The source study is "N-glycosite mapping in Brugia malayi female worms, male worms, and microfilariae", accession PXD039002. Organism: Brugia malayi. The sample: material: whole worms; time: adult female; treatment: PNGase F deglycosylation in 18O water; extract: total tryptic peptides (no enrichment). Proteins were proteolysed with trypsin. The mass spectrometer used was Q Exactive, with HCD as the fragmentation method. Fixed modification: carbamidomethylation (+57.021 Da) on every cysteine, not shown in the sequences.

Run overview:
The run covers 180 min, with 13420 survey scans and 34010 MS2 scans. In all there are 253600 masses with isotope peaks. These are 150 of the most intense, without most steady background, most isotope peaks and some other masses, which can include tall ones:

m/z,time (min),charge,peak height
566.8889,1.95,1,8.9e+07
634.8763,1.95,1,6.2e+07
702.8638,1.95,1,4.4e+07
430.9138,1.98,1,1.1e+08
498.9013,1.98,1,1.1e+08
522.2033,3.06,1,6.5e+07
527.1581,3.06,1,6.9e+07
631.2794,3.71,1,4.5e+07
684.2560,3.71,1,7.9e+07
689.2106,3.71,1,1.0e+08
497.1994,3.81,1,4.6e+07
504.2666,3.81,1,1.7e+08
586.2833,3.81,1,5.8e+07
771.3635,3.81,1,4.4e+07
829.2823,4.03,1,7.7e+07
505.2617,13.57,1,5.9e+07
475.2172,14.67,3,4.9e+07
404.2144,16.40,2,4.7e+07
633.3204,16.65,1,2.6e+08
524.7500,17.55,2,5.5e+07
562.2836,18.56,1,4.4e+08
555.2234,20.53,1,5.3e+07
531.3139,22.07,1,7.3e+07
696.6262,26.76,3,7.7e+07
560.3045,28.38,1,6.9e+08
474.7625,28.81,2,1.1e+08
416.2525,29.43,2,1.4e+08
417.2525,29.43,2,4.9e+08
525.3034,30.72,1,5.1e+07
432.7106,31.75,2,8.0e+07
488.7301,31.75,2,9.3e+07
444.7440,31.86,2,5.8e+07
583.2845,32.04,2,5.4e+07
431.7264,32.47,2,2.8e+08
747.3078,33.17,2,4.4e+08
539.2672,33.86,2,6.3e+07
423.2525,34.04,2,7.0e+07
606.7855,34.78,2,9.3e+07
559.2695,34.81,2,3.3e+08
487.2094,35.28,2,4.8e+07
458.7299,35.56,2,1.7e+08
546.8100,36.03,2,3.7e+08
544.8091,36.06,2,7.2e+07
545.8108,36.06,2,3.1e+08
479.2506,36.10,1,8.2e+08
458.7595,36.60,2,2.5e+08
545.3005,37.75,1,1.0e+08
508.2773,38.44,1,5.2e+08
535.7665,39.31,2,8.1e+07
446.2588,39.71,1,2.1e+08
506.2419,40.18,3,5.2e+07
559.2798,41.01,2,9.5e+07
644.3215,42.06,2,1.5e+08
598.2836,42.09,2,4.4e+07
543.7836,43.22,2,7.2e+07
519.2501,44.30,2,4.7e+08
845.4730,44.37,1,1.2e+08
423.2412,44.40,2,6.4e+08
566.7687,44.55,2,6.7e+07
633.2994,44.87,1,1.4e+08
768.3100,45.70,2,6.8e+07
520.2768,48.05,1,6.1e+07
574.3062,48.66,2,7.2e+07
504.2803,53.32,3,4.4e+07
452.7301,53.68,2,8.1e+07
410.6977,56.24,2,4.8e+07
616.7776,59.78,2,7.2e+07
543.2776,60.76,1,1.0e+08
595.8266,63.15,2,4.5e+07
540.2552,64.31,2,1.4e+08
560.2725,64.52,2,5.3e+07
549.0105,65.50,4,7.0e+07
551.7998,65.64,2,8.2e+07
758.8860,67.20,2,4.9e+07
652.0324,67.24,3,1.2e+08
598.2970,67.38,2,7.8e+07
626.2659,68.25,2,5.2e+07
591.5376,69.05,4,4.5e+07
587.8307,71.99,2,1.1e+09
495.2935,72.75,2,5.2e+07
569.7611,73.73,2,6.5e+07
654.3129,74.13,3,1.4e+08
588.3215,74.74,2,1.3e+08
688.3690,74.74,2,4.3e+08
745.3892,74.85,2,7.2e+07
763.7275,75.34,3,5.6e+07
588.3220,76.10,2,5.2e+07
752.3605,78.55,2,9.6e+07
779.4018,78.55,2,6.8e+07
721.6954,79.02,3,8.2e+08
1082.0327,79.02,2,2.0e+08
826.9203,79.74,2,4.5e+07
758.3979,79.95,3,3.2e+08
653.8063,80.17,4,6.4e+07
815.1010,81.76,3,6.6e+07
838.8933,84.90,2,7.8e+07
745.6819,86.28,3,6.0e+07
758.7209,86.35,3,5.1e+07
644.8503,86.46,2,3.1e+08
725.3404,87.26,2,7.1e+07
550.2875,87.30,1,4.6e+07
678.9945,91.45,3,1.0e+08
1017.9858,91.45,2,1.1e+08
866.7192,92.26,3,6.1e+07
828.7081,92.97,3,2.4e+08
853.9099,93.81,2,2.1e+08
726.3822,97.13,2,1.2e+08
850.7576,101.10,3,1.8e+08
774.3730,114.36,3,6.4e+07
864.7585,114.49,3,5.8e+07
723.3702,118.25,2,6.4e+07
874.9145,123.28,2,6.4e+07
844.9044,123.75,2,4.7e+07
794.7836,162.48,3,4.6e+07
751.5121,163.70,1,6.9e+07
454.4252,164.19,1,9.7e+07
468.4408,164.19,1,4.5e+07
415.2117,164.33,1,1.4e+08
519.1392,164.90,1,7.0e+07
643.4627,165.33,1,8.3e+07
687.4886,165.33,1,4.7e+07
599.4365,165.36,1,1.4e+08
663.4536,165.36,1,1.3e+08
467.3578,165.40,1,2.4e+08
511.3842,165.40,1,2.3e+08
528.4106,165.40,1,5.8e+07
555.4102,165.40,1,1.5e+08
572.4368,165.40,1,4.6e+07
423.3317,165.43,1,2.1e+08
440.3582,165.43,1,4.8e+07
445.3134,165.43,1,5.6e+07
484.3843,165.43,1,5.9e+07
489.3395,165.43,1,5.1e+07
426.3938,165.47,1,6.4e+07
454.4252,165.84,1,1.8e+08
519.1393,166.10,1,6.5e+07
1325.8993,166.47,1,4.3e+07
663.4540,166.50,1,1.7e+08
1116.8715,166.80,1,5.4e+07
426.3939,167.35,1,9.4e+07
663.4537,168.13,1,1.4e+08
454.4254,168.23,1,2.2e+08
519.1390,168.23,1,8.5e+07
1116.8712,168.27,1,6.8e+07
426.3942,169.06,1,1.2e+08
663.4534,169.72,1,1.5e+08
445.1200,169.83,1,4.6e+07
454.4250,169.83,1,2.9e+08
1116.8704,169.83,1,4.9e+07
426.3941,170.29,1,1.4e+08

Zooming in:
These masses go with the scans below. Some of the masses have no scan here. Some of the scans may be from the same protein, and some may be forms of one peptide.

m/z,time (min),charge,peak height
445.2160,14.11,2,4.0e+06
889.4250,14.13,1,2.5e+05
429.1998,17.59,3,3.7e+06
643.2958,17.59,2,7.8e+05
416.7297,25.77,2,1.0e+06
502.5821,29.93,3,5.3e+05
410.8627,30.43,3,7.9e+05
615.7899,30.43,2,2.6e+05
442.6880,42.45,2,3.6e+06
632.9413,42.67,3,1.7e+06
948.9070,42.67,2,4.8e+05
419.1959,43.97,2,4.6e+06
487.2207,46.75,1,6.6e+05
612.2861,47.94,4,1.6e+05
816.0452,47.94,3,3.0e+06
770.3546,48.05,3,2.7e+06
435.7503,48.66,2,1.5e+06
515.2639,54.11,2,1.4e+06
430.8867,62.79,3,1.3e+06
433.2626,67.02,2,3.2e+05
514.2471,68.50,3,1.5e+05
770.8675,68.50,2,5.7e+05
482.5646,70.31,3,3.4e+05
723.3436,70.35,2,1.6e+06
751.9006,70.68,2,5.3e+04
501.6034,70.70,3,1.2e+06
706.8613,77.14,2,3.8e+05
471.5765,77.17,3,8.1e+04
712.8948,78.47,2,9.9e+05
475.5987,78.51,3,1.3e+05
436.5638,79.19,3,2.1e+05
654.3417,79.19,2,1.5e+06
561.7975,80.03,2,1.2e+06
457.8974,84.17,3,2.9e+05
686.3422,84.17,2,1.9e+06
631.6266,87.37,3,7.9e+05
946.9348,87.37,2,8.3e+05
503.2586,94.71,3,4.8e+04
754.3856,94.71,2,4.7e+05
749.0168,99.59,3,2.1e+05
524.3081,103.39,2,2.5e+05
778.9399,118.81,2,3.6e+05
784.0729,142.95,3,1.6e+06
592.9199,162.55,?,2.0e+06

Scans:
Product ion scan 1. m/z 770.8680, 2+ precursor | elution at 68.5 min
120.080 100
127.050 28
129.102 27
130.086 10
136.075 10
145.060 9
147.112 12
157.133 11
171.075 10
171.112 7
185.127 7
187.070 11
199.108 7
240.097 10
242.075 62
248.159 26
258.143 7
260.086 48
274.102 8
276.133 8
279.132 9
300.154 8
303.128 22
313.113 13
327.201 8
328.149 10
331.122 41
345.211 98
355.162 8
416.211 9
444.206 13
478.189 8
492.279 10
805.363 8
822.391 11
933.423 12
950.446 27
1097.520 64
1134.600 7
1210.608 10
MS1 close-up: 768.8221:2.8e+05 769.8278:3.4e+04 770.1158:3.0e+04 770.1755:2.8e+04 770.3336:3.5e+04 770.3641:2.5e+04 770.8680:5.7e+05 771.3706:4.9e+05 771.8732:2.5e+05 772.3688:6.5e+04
Proposed sequence: GSDALFQQDSFPTK
Assignment confidence: 99%
Annotation:
120.080: Imm-F
127.050: b2-H2O
129.102: y1-H2O
130.086: y1-NH3
145.060: b2
147.112: y1
157.133: internal-AL-CO
171.112: internal-PT-CO
185.127: internal-AL
187.070: internal-DA
199.108: internal-PT
242.075: b3-H2O
248.159: y2
260.086: b3
274.102: internal-SDA
276.133: internal-FQ
300.154: internal-DAL
303.128: a4
313.113: b4-H2O
327.201: y3-H2O
331.122: b4
345.211: y3
416.211: a5
444.206: b5
478.189: internal-QDSF
492.279: y4
805.363: y7-NH3
822.391: y7
933.423: y8-NH3
950.446: y8
1097.520: y9
1210.608: y10

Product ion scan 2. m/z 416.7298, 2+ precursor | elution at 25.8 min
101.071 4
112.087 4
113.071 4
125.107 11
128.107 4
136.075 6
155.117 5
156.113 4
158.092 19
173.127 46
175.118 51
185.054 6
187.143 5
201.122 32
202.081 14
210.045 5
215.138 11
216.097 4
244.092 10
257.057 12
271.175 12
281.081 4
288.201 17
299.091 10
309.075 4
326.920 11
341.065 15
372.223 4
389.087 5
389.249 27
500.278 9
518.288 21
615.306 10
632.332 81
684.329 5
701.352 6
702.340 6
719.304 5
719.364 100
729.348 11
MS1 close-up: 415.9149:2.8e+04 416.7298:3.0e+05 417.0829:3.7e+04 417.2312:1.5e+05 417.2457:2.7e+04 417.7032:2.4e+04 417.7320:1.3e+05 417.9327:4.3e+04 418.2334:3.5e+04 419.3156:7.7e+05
Proposed sequence: LSNETLR
Assignment confidence: 99%
Annotation:
112.087: Imm-R-NH3
158.092: y1-NH3
173.127: a2
175.118: y1
187.143: internal-TL-CO
201.122: b2
202.081: internal-SN
215.138: internal-TL
216.097: internal-NE-CO
244.092: internal-NE
271.175: y2-NH3
288.201: y2
372.223: y3-NH3
389.249: y3
500.278: y4-H2O
518.288: y4
615.306: y5-NH3
632.332: y5
701.352: y6-H2O
702.340: y6-NH3
719.364: y6

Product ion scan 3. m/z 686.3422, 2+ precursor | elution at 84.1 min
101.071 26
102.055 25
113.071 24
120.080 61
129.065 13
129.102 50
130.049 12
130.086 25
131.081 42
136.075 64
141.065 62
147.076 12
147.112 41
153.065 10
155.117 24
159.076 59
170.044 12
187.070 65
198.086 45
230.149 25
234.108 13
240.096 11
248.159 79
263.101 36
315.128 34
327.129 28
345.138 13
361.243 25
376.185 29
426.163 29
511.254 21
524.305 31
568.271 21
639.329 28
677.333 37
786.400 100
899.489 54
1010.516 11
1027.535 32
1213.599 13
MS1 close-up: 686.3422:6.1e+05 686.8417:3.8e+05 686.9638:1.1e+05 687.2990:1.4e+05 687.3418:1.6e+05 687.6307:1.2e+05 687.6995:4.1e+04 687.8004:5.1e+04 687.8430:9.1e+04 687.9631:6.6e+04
Proposed sequence: GTGEQLFDYITK
Assignment confidence: 99%
Annotation:
101.071: Imm-Q
102.055: Imm-E
120.080: Imm-F
129.102: y1-H2O
130.086: y1-NH3
131.081: a2
136.075: Imm-Y
141.065: b2-H2O
147.112: y1
159.076: b2
187.070: internal-GE
198.086: b3-H2O
230.149: y2-H2O
248.159: y2
263.101: internal-FD
315.128: internal-GEQ
327.129: b4-H2O
345.138: b4
361.243: y3
376.185: internal-LFD
426.163: internal-FDY
524.305: y4
568.271: b6-H2O
639.329: y5
677.333: p-H2O^2+
786.400: y6
899.489: y7
1010.516: y8-NH3
1027.535: y8
1213.599: y10

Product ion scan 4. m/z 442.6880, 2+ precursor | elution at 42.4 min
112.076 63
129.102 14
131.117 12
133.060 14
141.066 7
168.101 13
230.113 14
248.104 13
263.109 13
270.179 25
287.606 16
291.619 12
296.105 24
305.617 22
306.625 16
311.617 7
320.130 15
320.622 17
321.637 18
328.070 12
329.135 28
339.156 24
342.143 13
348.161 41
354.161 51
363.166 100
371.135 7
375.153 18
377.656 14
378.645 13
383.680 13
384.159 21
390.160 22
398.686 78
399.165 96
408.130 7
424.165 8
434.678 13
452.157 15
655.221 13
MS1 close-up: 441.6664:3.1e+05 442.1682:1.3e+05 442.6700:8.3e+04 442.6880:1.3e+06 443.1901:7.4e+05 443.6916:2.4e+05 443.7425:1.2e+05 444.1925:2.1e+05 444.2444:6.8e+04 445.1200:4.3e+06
Proposed sequence: not identified

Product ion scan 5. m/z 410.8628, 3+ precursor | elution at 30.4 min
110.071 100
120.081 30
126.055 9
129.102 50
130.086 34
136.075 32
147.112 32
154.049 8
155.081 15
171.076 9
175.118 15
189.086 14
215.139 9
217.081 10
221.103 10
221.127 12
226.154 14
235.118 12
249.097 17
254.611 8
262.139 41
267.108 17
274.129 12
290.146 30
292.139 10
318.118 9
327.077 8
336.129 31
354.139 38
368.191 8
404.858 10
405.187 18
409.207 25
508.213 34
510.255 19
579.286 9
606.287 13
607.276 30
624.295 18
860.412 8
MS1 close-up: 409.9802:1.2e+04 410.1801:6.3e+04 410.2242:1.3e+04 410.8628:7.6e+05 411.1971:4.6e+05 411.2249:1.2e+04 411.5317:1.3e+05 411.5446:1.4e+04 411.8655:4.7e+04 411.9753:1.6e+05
Proposed sequence: SEHPGVNTFDK
Assignment confidence: 99%
Annotation:
110.071: Imm-H
120.081: Imm-F
129.102: y1-H2O
130.086: y1-NH3
147.112: y1
155.081: internal-PG
189.086: a2
217.081: b2
235.118: internal-HP
249.097: internal-EH-H2O
254.611: b5^2+
262.139: y2
267.108: internal-EH
292.139: internal-HPG
336.129: b3-H2O
354.139: b3
368.191: internal-PGVN
404.858: p-H2O^3+
405.187: p-NH3^3+
409.207: y3
508.213: b5
510.255: y4
579.286: a6
606.287: y5-H2O
607.276: b6
624.295: y5
860.412: y8-NH3

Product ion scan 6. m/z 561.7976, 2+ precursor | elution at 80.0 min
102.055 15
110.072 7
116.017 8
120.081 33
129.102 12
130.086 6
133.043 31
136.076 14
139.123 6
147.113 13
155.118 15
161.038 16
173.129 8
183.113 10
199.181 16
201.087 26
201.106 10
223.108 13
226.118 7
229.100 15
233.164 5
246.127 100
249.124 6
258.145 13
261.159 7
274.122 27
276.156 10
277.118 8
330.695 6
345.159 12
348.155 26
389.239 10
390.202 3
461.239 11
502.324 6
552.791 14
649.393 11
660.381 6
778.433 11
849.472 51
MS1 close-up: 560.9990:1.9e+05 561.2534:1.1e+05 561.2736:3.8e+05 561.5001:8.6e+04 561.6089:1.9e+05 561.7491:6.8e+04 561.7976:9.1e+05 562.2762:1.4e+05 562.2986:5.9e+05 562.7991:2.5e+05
Proposed sequence: CLAEFLIEK
Assignment confidence: 99%
Annotation:
102.055: Imm-E
120.081: Imm-F
129.102: y1-H2O
130.086: y1-NH3
133.043: a1
147.113: y1
201.087: internal-AE
233.164: internal-FL-CO
246.127: a2
249.124: internal-EF-CO
258.145: y2-H2O
261.159: internal-FL
274.122: b2
276.156: y2
277.118: internal-EF
345.159: b3
348.155: internal-AEF
389.239: y3
390.202: internal-EFL
461.239: internal-LAEF
502.324: y4
552.791: p-H2O^2+
649.393: y5
778.433: y6
849.472: y7

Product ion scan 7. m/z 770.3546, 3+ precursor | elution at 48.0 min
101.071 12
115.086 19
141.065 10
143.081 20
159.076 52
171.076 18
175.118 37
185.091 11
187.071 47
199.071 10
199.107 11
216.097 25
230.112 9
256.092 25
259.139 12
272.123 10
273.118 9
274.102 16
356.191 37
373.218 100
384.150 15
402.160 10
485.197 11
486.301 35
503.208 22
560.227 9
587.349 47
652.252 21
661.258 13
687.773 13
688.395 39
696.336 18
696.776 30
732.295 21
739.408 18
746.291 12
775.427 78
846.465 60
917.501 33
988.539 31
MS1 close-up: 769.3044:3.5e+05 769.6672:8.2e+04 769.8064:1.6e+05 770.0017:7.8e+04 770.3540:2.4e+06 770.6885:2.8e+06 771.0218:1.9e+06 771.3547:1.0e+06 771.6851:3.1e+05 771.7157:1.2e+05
Proposed sequence: DASQTGGESGSGDTAAAASTTIPTR
Assignment confidence: 99%
Annotation:
101.071: Imm-Q
115.086: internal-AA-CO
143.081: internal-AA
159.076: a2
175.118: y1
187.071: b2
199.107: internal-PT
216.097: internal-SQ
230.112: internal-QT
256.092: b3-H2O
259.139: y2-NH3
274.102: b3
356.191: y3-NH3
373.218: y3
384.150: b4-H2O
402.160: b4
485.197: b5-H2O
486.301: y4
503.208: b5
560.227: b6
587.349: y5
688.395: y6
746.291: b8
775.427: y7
846.465: y8
917.501: y9
988.539: y10

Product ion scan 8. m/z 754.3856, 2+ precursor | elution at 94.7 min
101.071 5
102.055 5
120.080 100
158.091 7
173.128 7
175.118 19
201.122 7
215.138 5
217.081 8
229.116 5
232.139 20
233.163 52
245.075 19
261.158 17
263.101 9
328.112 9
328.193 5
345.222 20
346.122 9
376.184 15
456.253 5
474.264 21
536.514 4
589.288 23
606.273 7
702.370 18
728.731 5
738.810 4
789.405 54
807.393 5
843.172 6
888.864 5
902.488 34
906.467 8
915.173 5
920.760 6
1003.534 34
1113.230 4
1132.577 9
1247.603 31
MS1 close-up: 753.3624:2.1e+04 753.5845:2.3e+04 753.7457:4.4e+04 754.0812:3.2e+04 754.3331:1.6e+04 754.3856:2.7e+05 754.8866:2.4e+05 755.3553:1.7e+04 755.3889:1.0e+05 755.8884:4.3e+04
Proposed sequence: LFDETLSLDEIGR
Assignment confidence: 99%
Annotation:
102.055: Imm-E
120.080: Imm-F
158.091: y1-NH3
173.128: internal-LS-CO
175.118: y1
201.122: internal-LS
215.138: internal-TL
217.081: internal-DE-CO
229.116: internal-LD
232.139: y2
233.163: a2
245.075: internal-DE
261.158: b2
263.101: internal-FD
328.112: internal-DET-H2O
328.193: y3-NH3
345.222: y3
346.122: internal-DET
376.184: b3
456.253: y4-H2O
474.264: y4
589.288: y5
606.273: b5
702.370: y6
789.405: y7
902.488: y8
1003.534: y9
1132.577: y10
1247.603: y11

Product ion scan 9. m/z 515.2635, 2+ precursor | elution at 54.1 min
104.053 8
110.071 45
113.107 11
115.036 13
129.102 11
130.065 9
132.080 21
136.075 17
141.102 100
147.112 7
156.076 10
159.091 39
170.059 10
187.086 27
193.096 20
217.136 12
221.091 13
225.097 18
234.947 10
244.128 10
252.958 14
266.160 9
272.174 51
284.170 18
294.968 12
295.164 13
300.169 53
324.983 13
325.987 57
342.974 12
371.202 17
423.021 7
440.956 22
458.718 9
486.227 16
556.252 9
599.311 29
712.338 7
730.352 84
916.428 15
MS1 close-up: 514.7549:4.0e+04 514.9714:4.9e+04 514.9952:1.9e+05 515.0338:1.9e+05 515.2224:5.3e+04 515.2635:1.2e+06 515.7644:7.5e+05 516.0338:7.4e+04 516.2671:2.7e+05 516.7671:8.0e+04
Proposed sequence: LWMIDSHK
Assignment confidence: 99%
Annotation:
104.053: Imm-M
110.071: Imm-H
129.102: y1-H2O
147.112: y1
159.091: Imm-W
225.097: internal-SH
266.160: y2-H2O
272.174: a2
284.170: y2
300.169: b2
371.202: y3
458.718: y7^2+
486.227: y4
599.311: y5
712.338: y6-H2O
730.352: y6
916.428: y7

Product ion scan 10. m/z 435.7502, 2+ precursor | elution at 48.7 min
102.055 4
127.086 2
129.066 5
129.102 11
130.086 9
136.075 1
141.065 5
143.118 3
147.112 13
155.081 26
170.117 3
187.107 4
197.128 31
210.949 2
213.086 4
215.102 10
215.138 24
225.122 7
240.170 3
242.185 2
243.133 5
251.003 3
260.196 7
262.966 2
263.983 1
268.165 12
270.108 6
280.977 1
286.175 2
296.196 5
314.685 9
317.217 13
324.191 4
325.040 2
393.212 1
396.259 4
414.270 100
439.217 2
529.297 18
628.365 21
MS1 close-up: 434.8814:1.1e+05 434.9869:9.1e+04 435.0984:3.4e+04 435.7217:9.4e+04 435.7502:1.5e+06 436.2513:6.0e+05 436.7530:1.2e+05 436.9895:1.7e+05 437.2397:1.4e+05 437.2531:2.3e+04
Proposed sequence: ELVDPGLK
Assignment confidence: 99%
Annotation:
102.055: a1
127.086: internal-PG-CO
129.102: y1-H2O
130.086: y1-NH3
147.112: y1
155.081: internal-PG
187.107: internal-VD-CO
213.086: internal-DP
215.102: internal-VD
215.138: a2
225.122: b2-H2O
242.185: y2-H2O
243.133: b2
260.196: y2
268.165: internal-PGL
270.108: internal-DPG
314.685: y6^2+
317.217: y3
324.191: b3-H2O
396.259: y4-H2O
414.270: y4
439.217: b4-H2O
529.297: y5
628.365: y6

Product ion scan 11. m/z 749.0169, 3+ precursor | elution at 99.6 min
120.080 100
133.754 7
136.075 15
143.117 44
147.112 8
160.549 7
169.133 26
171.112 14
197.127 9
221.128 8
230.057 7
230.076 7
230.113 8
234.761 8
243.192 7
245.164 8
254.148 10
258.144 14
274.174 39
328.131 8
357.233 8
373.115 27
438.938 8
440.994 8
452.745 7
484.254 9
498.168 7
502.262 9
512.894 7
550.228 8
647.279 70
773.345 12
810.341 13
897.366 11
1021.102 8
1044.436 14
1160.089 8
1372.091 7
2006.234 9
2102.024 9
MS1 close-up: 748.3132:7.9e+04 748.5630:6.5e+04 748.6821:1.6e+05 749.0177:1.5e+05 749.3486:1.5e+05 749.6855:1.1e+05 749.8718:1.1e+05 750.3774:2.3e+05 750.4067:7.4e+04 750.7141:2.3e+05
Proposed sequence: GIENDGLPVGFTFSYPCDQK at M+1
Assignment confidence: 90%
Annotation:
120.080: Imm-F
136.075: Imm-Y
143.117: a2
147.112: y1
169.133: internal-PV-CO
171.112: b2
197.127: internal-PV
230.076: internal-ND
254.148: internal-PVG
258.144: y2-NH3
373.115: internal-PCD
502.262: internal-PVGFT
550.228: y4
647.279: y5
773.345: y13^2+
810.341: y6
897.366: y7
1044.436: y8

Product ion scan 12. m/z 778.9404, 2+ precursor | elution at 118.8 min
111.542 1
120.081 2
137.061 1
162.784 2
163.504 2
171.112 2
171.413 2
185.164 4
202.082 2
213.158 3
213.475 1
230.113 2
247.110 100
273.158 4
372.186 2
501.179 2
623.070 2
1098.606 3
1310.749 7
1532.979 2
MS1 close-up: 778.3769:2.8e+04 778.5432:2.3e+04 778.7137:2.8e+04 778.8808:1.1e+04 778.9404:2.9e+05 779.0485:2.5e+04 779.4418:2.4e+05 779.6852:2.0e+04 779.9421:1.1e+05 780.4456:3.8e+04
Proposed sequence: LVIGINSGLSSGLVPM
Assignment confidence: 60%
Annotation:
171.112: internal-IG
185.164: a2
202.082: internal-NS
213.158: b2
247.110: y2
372.186: internal-GINS
1098.606: b12
1310.749: b14

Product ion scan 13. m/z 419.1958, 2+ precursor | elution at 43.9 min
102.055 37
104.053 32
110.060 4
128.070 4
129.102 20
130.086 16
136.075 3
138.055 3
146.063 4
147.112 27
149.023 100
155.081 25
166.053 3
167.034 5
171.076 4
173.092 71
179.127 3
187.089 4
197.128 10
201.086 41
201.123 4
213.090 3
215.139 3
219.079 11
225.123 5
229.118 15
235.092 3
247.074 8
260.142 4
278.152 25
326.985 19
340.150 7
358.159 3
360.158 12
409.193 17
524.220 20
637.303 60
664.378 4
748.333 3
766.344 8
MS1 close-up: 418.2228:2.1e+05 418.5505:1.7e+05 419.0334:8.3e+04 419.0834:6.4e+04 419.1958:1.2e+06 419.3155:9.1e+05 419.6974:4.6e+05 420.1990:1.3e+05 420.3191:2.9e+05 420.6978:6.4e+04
Proposed sequence: AEIDMMK
Assignment confidence: 99%
Annotation:
102.055: Imm-E
104.053: Imm-M
129.102: y1-H2O
130.086: y1-NH3
147.112: y1
173.092: a2
201.086: b2
201.123: internal-ID-CO
219.079: internal-DM-CO
229.118: internal-ID
247.074: internal-DM
260.142: y2-H2O
278.152: y2
340.150: internal-EID-H2O
358.159: internal-EID
360.158: internal-IDM
409.193: y3
524.220: y4
637.303: y5
748.333: y6-H2O
766.344: y6

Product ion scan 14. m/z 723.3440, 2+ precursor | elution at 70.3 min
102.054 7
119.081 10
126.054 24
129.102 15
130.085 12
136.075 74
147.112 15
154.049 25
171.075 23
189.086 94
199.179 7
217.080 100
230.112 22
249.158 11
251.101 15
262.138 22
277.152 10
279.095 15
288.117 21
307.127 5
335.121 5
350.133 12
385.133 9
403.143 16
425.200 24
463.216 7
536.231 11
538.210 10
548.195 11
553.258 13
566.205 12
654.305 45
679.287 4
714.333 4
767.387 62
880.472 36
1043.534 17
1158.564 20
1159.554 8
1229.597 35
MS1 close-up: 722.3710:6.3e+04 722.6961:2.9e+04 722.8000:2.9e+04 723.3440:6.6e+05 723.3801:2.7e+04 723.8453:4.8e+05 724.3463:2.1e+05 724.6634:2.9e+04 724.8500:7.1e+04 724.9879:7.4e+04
Proposed sequence: SEADYILTQYDK
Assignment confidence: 99%
Annotation:
102.054: Imm-E
129.102: y1-H2O
130.085: y1-NH3
136.075: Imm-Y
147.112: y1
189.086: a2
217.080: b2
230.112: internal-TQ
249.158: internal-YI-CO
251.101: internal-DY-CO
262.138: y2
277.152: internal-YI
279.095: internal-DY
288.117: b3
350.133: internal-ADY
385.133: b4-H2O
403.143: b4
425.200: y3
463.216: internal-ADYI
536.231: y4-NH3
538.210: a5
548.195: b5-H2O
553.258: y4
566.205: b5
654.305: y5
679.287: b6
714.333: p-H2O^2+
767.387: y6
880.472: y7
1043.534: y8
1158.564: y9
1229.597: y10

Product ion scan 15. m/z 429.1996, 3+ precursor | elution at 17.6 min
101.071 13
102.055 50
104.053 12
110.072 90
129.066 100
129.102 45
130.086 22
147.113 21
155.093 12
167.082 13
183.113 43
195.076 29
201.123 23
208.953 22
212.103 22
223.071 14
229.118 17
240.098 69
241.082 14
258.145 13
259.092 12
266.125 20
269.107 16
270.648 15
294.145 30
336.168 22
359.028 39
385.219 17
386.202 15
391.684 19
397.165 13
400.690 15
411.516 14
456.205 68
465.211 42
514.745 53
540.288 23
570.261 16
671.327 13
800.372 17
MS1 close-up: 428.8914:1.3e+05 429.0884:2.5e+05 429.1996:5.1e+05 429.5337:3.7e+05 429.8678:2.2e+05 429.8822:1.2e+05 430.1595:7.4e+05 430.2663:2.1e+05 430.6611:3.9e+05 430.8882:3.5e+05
Proposed sequence: EQVEEMHQQK
Assignment confidence: 99%
Annotation:
101.071: Imm-Q
102.055: a1
104.053: Imm-M
110.072: Imm-H
129.102: y1-H2O
130.086: y1-NH3
147.113: y1
201.123: internal-VE-CO
229.118: internal-VE
240.098: b2-H2O
241.082: b2-NH3
258.145: y2-NH3
259.092: internal-EE
266.125: internal-HQ
269.107: internal-MH
270.648: y4^2+
336.168: y5^2+
385.219: y3-H2O
386.202: y3-NH3
391.684: y6-H2O^2+
397.165: internal-MHQ
400.690: y6^2+
456.205: y7-H2O^2+
465.211: y7^2+
514.745: y8^2+
540.288: y4
570.261: y9-NH3^2+
671.327: y5
800.372: y6

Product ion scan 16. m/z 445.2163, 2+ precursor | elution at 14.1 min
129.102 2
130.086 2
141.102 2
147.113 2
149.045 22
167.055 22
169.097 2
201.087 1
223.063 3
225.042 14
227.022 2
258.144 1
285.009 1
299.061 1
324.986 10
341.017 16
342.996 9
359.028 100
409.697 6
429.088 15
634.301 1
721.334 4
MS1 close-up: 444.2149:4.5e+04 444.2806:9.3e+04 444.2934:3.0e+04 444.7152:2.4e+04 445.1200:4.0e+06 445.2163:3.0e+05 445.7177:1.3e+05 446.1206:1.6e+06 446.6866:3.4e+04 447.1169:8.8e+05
Proposed sequence: APSSEAAEK
Assignment confidence: 90%
Annotation:
129.102: y1-H2O
130.086: y1-NH3
141.102: a2
147.113: y1
169.097: b2
258.144: y2-H2O
409.697: y8^2+
634.301: y6
721.334: y7

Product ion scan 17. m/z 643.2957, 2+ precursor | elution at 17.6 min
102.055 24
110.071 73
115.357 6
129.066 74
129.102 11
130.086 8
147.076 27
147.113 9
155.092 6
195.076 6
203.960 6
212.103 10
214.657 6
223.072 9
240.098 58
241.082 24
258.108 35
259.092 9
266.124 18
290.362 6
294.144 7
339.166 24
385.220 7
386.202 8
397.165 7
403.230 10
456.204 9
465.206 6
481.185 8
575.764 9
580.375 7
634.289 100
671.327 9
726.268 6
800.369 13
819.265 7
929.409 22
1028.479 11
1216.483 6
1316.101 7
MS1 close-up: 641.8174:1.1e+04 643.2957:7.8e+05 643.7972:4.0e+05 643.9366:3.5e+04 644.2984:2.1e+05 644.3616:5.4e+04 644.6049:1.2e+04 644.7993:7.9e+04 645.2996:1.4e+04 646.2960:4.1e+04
Same neutral mass as scan 15, in a different charge state and at about the same time. Recurring here: that scan's y1, y5, y6 and y7^2+.
Proposed sequence: EQVEEMHQQK
Assignment confidence: 99%
Annotation:
102.055: a1
110.071: Imm-H
129.102: y1-H2O
130.086: y1-NH3
147.113: y1
240.098: b2-H2O
241.082: b2-NH3
258.108: b2
259.092: internal-EE
266.124: internal-HQ
339.166: b3-H2O
385.220: y3-H2O
386.202: y3-NH3
397.165: internal-MHQ
403.230: y3
456.204: y7-H2O^2+
465.206: y7^2+
634.289: p-H2O^2+
671.327: y5
800.369: y6
929.409: y7
1028.479: y8

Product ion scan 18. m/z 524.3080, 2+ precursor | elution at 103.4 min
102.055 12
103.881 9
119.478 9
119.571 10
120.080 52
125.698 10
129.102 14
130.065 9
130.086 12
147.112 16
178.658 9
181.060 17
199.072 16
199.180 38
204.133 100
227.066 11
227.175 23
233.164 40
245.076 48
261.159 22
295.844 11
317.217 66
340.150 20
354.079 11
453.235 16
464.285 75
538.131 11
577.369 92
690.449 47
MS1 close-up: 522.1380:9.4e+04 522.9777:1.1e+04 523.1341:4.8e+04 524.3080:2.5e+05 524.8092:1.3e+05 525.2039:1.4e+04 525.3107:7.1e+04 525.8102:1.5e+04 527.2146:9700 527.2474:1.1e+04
Proposed sequence: EDLLLFLGK
Assignment confidence: 99%
Annotation:
102.055: a1
120.080: Imm-F
129.102: y1-H2O
130.086: y1-NH3
147.112: y1
199.180: internal-LL-CO
204.133: y2
227.066: b2-H2O
227.175: internal-LL
233.164: internal-LF-CO
245.076: b2
261.159: internal-LF
317.217: y3
340.150: b3-H2O
453.235: b4-H2O
464.285: y4
577.369: y5
690.449: y6

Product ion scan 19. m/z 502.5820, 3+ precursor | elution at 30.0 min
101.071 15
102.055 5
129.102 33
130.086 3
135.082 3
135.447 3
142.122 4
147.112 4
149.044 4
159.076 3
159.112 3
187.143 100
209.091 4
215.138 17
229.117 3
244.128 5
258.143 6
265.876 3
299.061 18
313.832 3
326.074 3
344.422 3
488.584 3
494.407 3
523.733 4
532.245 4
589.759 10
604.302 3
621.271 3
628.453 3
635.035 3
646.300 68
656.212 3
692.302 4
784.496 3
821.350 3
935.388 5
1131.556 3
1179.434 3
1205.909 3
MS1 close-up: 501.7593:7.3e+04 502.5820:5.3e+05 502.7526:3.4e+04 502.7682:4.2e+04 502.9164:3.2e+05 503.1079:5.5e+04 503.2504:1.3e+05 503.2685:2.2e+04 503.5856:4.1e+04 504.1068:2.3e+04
Proposed sequence: TIIDKNEAEESEK
Assignment confidence: 99%
Annotation:
102.055: Imm-E
129.102: y1-H2O
130.086: y1-NH3
147.112: y1
187.143: a2
215.138: b2
229.117: internal-ID
244.128: internal-DK
258.143: y2-H2O
523.733: y9-NH3^2+
532.245: y9^2+
589.759: y10^2+
621.271: y5
646.300: y11^2+
692.302: y6
821.350: y7
935.388: y8

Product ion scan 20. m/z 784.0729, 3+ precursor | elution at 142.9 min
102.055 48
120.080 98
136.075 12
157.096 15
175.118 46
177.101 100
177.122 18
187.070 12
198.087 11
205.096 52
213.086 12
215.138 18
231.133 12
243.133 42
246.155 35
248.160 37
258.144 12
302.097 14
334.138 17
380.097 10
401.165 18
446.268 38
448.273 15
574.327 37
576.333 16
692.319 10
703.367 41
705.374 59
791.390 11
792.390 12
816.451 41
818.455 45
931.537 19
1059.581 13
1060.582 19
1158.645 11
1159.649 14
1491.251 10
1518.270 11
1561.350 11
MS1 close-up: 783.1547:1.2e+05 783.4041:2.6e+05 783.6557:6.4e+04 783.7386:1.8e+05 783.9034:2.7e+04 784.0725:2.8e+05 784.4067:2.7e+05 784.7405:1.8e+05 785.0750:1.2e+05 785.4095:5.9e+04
Proposed sequence: GFETTGVVGEDVVELLEQSIAR at M+2
Assignment confidence: 90%
Annotation:
102.055: Imm-E
120.080: Imm-F
157.096: internal-GV
175.118: y1
177.101: a2
187.070: internal-GE
205.096: b2
215.138: internal-EL-CO
243.133: internal-EL
246.155: y2
258.144: internal-TGV
302.097: internal-GED
334.138: b3
401.165: internal-VGED
446.268: y4
574.327: y5
692.319: b7
703.367: y6
791.390: b8
792.390: b8 isotope
816.451: y7

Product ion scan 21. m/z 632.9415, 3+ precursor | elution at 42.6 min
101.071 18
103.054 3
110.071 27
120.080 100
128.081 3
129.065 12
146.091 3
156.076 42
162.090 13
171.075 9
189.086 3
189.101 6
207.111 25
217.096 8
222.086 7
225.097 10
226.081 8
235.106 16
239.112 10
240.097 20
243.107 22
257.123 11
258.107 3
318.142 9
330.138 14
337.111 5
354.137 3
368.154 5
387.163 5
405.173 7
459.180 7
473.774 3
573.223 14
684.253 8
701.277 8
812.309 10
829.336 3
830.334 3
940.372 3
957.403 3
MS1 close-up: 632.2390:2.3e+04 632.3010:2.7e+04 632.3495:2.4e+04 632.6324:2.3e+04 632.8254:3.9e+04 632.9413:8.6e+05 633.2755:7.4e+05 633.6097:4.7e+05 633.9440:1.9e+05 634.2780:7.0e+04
Proposed sequence: FSTSFNQQQQQNESSH
Assignment confidence: 99%
Annotation:
101.071: Imm-Q
110.071: Imm-H
120.080: Imm-F
156.076: y1
171.075: internal-ST-H2O
189.086: internal-ST
207.111: a2
217.096: b2-H2O
225.097: y2-H2O
235.106: b2
243.107: y2
257.123: internal-QQ
318.142: b3-H2O
330.138: y3
405.173: b4-H2O
459.180: y4
573.223: y5
684.253: y6-NH3
701.277: y6
812.309: y7-NH3
829.336: y7
830.334: y7 isotope
940.372: y8-NH3
957.403: y8

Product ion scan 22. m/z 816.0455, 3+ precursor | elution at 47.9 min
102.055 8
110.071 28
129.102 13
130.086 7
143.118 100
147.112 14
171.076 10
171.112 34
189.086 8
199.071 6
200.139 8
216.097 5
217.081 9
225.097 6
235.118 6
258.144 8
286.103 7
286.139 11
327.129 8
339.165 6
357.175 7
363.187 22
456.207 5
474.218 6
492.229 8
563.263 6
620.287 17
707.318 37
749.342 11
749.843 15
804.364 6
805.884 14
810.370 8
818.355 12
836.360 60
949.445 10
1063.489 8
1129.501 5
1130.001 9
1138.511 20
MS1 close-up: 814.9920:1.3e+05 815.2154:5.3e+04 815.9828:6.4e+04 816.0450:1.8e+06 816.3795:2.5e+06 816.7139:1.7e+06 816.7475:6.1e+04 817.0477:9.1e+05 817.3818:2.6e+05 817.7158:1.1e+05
Proposed sequence: AVDSTLSHPSATSENIESGAESEK
Assignment confidence: 99%
Annotation:
102.055: Imm-E
110.071: Imm-H
129.102: y1-H2O
130.086: y1-NH3
143.118: a2
147.112: y1
171.076: internal-ST-H2O
171.112: b2
189.086: internal-ST
199.071: internal-SE-H2O
216.097: internal-SGA
217.081: internal-SE
225.097: internal-SH
235.118: internal-HP
258.144: a3
286.139: b3
339.165: internal-ENI-H2O
357.175: internal-ENI
363.187: y3
456.207: b5-H2O
474.218: b5
492.229: y4
563.263: y5
620.287: y6
707.318: y7
749.342: b15^2+
749.843: b15^2+ isotope
805.884: b16^2+
810.370: p-NH3^3+
836.360: y8
949.445: y9
1063.489: y10
1129.501: y22-H2O^2+
1130.001: y22-NH3^2+
1138.511: y22^2+

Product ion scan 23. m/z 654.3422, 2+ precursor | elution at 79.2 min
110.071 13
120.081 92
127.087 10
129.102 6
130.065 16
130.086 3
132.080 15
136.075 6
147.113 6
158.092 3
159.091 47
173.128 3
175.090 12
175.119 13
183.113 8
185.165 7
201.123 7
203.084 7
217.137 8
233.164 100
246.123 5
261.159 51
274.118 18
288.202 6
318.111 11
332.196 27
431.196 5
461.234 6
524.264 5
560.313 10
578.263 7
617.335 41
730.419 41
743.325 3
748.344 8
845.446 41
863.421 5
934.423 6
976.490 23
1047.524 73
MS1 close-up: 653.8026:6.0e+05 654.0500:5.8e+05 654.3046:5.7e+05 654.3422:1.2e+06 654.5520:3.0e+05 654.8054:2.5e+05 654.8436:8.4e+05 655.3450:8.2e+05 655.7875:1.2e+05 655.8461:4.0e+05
Proposed sequence: FIAMDLGGTNLR
Assignment confidence: 99%
Annotation:
120.081: Imm-F
158.092: y1-NH3
175.090: internal-AM-CO
175.119: y1
203.084: internal-AM
233.164: a2
261.159: b2
288.202: y2
318.111: internal-AMD
332.196: b3
431.196: internal-IAMD
524.264: y10^2+
560.313: y5
578.263: b5
617.335: y6
730.419: y7
845.446: y8
976.490: y9
1047.524: y10

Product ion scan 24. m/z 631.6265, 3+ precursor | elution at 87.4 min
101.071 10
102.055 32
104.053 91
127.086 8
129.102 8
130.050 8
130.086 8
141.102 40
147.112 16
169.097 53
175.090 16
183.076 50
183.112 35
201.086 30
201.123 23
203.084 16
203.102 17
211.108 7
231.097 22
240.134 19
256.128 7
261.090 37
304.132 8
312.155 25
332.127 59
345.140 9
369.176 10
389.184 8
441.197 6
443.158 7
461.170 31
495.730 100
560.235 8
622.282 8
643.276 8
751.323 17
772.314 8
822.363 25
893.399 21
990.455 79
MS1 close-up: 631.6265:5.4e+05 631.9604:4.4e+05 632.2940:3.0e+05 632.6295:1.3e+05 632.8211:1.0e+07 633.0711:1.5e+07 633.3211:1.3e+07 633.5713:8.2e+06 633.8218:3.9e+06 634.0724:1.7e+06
Proposed sequence: (ac)-SAMEVTEIPAAESEQMK
Assignment confidence: 99%
Annotation:
101.071: Imm-Q
102.055: a1
104.053: Imm-M
129.102: y1-H2O
130.050: b1
130.086: y1-NH3
141.102: internal-PA-CO
147.112: y1
169.097: internal-PA
175.090: internal-AM-CO
183.076: b2-H2O
183.112: internal-VT-H2O
201.086: b2
201.123: internal-VT
203.084: internal-AM
203.102: internal-TE-CO
231.097: internal-TE
240.134: internal-PAA
261.090: internal-ME
304.132: a3
332.127: b3
345.140: internal-SEQ
369.176: internal-PAAE
389.184: y3-NH3
443.158: b4-H2O
461.170: b4
495.730: y9^2+
560.235: b5
622.282: y5
643.276: b6-H2O
751.323: y6
772.314: b7-H2O
822.363: y7
893.399: y8
990.455: y9

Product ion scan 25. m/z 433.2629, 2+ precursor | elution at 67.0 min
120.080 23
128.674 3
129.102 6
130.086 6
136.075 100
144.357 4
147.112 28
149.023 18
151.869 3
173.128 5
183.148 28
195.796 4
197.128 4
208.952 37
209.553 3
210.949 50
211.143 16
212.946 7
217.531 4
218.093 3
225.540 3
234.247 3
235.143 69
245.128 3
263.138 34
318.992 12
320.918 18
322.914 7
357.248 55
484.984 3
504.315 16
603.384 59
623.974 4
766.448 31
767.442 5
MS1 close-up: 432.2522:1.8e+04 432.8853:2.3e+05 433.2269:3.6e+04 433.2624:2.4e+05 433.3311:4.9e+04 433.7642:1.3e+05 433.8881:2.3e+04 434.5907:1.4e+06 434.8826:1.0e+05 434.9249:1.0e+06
Proposed sequence: VYVFPIK
Assignment confidence: 99%
Annotation:
120.080: Imm-F
129.102: y1-H2O
130.086: y1-NH3
136.075: Imm-Y
147.112: y1
183.148: internal-PI-CO
211.143: internal-PI
235.143: a2
245.128: b2-H2O
263.138: b2
357.248: y3
504.315: y4
603.384: y5
766.448: y6

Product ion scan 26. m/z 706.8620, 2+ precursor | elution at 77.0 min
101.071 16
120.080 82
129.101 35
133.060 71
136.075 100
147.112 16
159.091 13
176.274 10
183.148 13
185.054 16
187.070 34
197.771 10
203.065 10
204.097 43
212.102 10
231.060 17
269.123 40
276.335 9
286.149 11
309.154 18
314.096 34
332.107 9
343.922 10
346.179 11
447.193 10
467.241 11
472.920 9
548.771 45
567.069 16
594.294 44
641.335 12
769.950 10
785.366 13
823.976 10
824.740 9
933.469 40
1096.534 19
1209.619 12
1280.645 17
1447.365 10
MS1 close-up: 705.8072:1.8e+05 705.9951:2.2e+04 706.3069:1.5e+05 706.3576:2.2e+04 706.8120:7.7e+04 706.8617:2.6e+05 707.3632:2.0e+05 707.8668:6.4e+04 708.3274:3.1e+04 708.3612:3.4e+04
Proposed sequence: ERPPNPIEYLAN
Assignment confidence: 98%
Annotation:
133.060: y1
136.075: Imm-Y
187.070: y2-NH3
204.097: y2
212.102: internal-PN
269.123: b2-NH3
286.149: b2
309.154: internal-PPN
346.179: b6^2+
467.241: b8^2+
548.771: b9^2+
594.294: b5
933.469: b8
1096.534: b9
1209.619: b10
1280.645: b11

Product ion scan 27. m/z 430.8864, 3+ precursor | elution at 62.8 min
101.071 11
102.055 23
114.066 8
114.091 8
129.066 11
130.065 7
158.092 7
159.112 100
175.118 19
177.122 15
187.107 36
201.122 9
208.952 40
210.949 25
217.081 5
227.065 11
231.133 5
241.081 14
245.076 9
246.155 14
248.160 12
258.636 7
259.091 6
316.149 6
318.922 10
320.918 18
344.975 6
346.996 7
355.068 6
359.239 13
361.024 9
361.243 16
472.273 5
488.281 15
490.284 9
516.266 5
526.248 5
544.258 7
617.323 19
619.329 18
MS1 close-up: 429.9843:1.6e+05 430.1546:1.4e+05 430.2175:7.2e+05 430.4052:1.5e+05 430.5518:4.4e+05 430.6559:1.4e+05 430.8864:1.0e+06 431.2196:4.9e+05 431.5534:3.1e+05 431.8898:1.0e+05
Proposed sequence: SVEDIQEELAR at M+2
Assignment confidence: 99%
Annotation:
101.071: Imm-Q
102.055: Imm-E
158.092: y1-NH3
159.112: a2
175.118: y1
187.107: b2
217.081: internal-ED-CO
227.065: internal-ED-H2O
241.081: internal-EE-H2O
245.076: internal-ED
246.155: y2
259.091: internal-EE
316.149: b3
359.239: y3
488.281: y4
516.266: a5
526.248: b5-H2O
544.258: b5
617.323: y5

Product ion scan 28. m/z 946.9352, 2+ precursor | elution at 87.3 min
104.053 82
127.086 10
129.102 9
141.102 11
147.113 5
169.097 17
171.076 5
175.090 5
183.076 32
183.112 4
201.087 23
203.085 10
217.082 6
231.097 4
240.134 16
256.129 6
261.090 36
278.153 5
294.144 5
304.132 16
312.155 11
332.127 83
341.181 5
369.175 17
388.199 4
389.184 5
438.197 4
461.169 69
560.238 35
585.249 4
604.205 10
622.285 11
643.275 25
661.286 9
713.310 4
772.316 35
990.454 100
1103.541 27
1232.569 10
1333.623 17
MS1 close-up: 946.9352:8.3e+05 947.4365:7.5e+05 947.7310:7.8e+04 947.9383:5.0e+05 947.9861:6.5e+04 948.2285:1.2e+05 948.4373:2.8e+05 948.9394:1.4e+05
The same neutral mass as scan 24, at another charge and at about the same time. Recurring here: scan 24's b2, b3, b4, b5, y1, y5 and y9.
Proposed sequence: (ac)-SAMEVTEIPAAESEQMK
Assignment confidence: 99%
Annotation:
104.053: Imm-M
129.102: y1-H2O
141.102: internal-PA-CO
147.113: y1
169.097: internal-PA
175.090: internal-AM-CO
183.076: b2-H2O
201.087: b2
203.085: internal-AM
217.082: internal-ES
231.097: internal-TE
240.134: internal-PAA
261.090: internal-ME
278.153: y2
304.132: a3
332.127: b3
369.175: internal-PAAE
388.199: y3-H2O
389.184: y3-NH3
438.197: y8-H2O^2+
461.169: b4
560.238: b5
585.249: internal-PAAESE
622.285: y5
643.275: b6-H2O
661.286: b6
772.316: b7-H2O
990.454: y9
1103.541: y10
1333.623: y12

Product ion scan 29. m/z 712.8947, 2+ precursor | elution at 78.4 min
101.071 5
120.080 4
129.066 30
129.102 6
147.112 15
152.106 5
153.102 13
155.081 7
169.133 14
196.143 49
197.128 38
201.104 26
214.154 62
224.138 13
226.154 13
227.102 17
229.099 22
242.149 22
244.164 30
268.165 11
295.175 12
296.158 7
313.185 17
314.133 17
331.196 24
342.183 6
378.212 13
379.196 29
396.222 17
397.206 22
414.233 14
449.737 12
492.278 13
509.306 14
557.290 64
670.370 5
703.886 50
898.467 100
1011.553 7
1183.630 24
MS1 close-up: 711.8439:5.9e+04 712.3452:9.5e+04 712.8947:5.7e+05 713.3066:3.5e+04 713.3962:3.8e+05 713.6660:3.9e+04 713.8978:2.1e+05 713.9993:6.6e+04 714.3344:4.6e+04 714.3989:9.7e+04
Proposed sequence: QIATLPMIPESPK
Assignment confidence: 99%
Annotation:
101.071: a1
129.102: y1-H2O
147.112: y1
201.104: internal-PM-CO
214.154: a2
224.138: b2-H2O
226.154: y2-H2O
227.102: internal-PE
229.099: internal-PM
242.149: b2
244.164: y2
295.175: b3-H2O
296.158: b3-NH3
313.185: b3
314.133: internal-PES
331.196: y3
342.183: internal-LPM
396.222: b4-H2O
397.206: b4-NH3
414.233: b4
449.737: y8^2+
509.306: b5-H2O
557.290: y5
670.370: y6
703.886: p-H2O^2+
898.467: y8
1011.553: y9
1183.630: y11

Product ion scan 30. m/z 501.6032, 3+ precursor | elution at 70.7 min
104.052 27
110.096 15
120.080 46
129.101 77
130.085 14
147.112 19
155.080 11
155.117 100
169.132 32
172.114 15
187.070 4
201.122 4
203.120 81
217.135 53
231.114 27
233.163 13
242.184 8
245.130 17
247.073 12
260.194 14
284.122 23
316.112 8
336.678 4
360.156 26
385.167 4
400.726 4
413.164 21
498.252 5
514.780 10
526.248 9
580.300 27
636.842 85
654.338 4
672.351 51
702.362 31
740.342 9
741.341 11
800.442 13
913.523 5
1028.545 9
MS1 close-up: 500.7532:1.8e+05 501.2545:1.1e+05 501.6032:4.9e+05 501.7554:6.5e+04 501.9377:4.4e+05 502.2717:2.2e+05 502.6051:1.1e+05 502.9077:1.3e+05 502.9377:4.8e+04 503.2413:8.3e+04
Proposed sequence: VMLMDIKPGEELK
Assignment confidence: 99%
Annotation:
104.052: Imm-M
129.101: y1-H2O
130.085: y1-NH3
147.112: y1
155.080: internal-PG
187.070: internal-GE
203.120: a2
217.135: internal-ML-CO
231.114: b2
242.184: y2-H2O
245.130: internal-ML
247.073: internal-MD
260.194: y2
284.122: internal-PGE
316.112: internal-GEE
336.678: y6^2+
360.156: internal-LMD
400.726: y7^2+
413.164: internal-PGEE
514.780: y9^2+
526.248: internal-PGEEL
580.300: y10^2+
636.842: y11^2+
654.338: y6-H2O
672.351: y6
702.362: y12^2+
800.442: y7
913.523: y8
1028.545: y9

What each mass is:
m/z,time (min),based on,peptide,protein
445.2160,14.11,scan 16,APSSEAAEK,"Bm4654, isoform b (A0A4E9F9L7)"
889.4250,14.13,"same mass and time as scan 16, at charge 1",APSSEAAEK,"Bm4654, isoform b (A0A4E9F9L7)"
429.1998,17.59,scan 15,EQVEEMHQQK,bma-dpy-30
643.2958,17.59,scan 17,EQVEEMHQQK,bma-dpy-30
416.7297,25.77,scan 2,LSNETLR,Bm4678
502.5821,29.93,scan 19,TIIDKNEAEESEK,Bma-ced-9.2
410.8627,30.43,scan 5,SEHPGVNTFDK,Bm4678
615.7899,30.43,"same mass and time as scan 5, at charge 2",SEHPGVNTFDK,Bm4678
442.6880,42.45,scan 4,no label,-
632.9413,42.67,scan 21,FSTSFNQQQQQNESSH,bma-dpy-30
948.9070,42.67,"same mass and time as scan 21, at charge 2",FSTSFNQQQQQNESSH,bma-dpy-30
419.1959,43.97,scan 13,AEIDMMK,"Bm4654, isoform b (A0A4E9F9L7)"
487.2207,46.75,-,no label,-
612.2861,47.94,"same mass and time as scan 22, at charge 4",AVDSTLSHPSATSENIESGAESEK,bma-dpy-30
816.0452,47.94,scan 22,AVDSTLSHPSATSENIESGAESEK,bma-dpy-30
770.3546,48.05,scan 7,DASQTGGESGSGDTAAAASTTIPTR,bma-dpy-30
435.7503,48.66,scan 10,ELVDPGLK,Bm4678
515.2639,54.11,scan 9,LWMIDSHK,"Bm4654, isoform b (A0A4E9F9L7)"
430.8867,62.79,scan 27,SVEDIQEELAR at M+2,"Bm4654, isoform b (A0A4E9F9L7)"
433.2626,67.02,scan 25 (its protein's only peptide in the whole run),VYVFPIK,Bma-spon-1 (rests on one peptide)
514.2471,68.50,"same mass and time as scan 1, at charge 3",GSDALFQQDSFPTK,Bm4678
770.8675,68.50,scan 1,GSDALFQQDSFPTK,Bm4678
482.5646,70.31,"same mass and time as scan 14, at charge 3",SEADYILTQYDK,Bm4678
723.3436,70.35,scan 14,SEADYILTQYDK,Bm4678
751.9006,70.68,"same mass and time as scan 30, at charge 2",VMLMDIKPGEELK,Bm4678
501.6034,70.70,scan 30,VMLMDIKPGEELK,Bm4678
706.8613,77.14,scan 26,ERPPNPIEYLAN,bma-dpy-30
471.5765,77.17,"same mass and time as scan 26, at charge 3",ERPPNPIEYLAN,bma-dpy-30
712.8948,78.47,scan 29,QIATLPMIPESPK,"Bm4654, isoform b (A0A4E9F9L7)"
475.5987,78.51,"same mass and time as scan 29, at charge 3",QIATLPMIPESPK,"Bm4654, isoform b (A0A4E9F9L7)"
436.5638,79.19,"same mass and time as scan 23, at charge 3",FIAMDLGGTNLR,Bm4678
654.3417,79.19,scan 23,FIAMDLGGTNLR,Bm4678
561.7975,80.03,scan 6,CLAEFLIEK,Bm4678
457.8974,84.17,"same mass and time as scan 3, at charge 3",GTGEQLFDYITK,Bm4678
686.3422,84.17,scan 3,GTGEQLFDYITK,Bm4678
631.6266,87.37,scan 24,(ac)-SAMEVTEIPAAESEQMK,bma-dpy-30
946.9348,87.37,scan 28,(ac)-SAMEVTEIPAAESEQMK,bma-dpy-30
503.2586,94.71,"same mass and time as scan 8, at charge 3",LFDETLSLDEIGR,"Bm4654, isoform b (A0A4E9F9L7)"
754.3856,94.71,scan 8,LFDETLSLDEIGR,"Bm4654, isoform b (A0A4E9F9L7)"
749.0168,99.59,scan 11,GIENDGLPVGFTFSYPCDQK at M+1,Bm4678
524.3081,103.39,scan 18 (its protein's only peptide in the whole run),EDLLLFLGK,bma-sut-2 (rests on one peptide)
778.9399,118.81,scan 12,LVIGINSGLSSGLVPM (uncertain),"Bm4654, isoform b (A0A4E9F9L7), if the peptide is right"
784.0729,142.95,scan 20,GFETTGVVGEDVVELLEQSIAR at M+2,Bm4678
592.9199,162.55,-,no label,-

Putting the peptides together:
- Scans 1, 2, 3, 5, 6, 10, 11, 14, 20, 23 and 30: 11 peptides of Hexokinase (Bm4678, A0A0K0JFP3). These scans cover residues 64-70, 112-136, 151-191, 204-225, 305-316, 322-332, 361-374 and 466-473 of its 572 residues.
- Scans 7, 15, 17, 21, 22, 24, 26 and 28: 6 peptides of Protein dpy-30 homolog (bma-dpy-30, A0A0J9XYF2). These scans cover residues 2-28, 46-69, 71-95, 116-127 and 136-151 of its 151 residues.
- Scans 8, 9, 13, 16, 27 and 29: 6 peptides of Bm4654, isoform b (Bm8362, A0A4E9F9L7). These scans cover residues 10-18, 78-85, 87-99, 237-249, 276-282 and 502-512 of its 522 residues. Scan 12 may belong here too.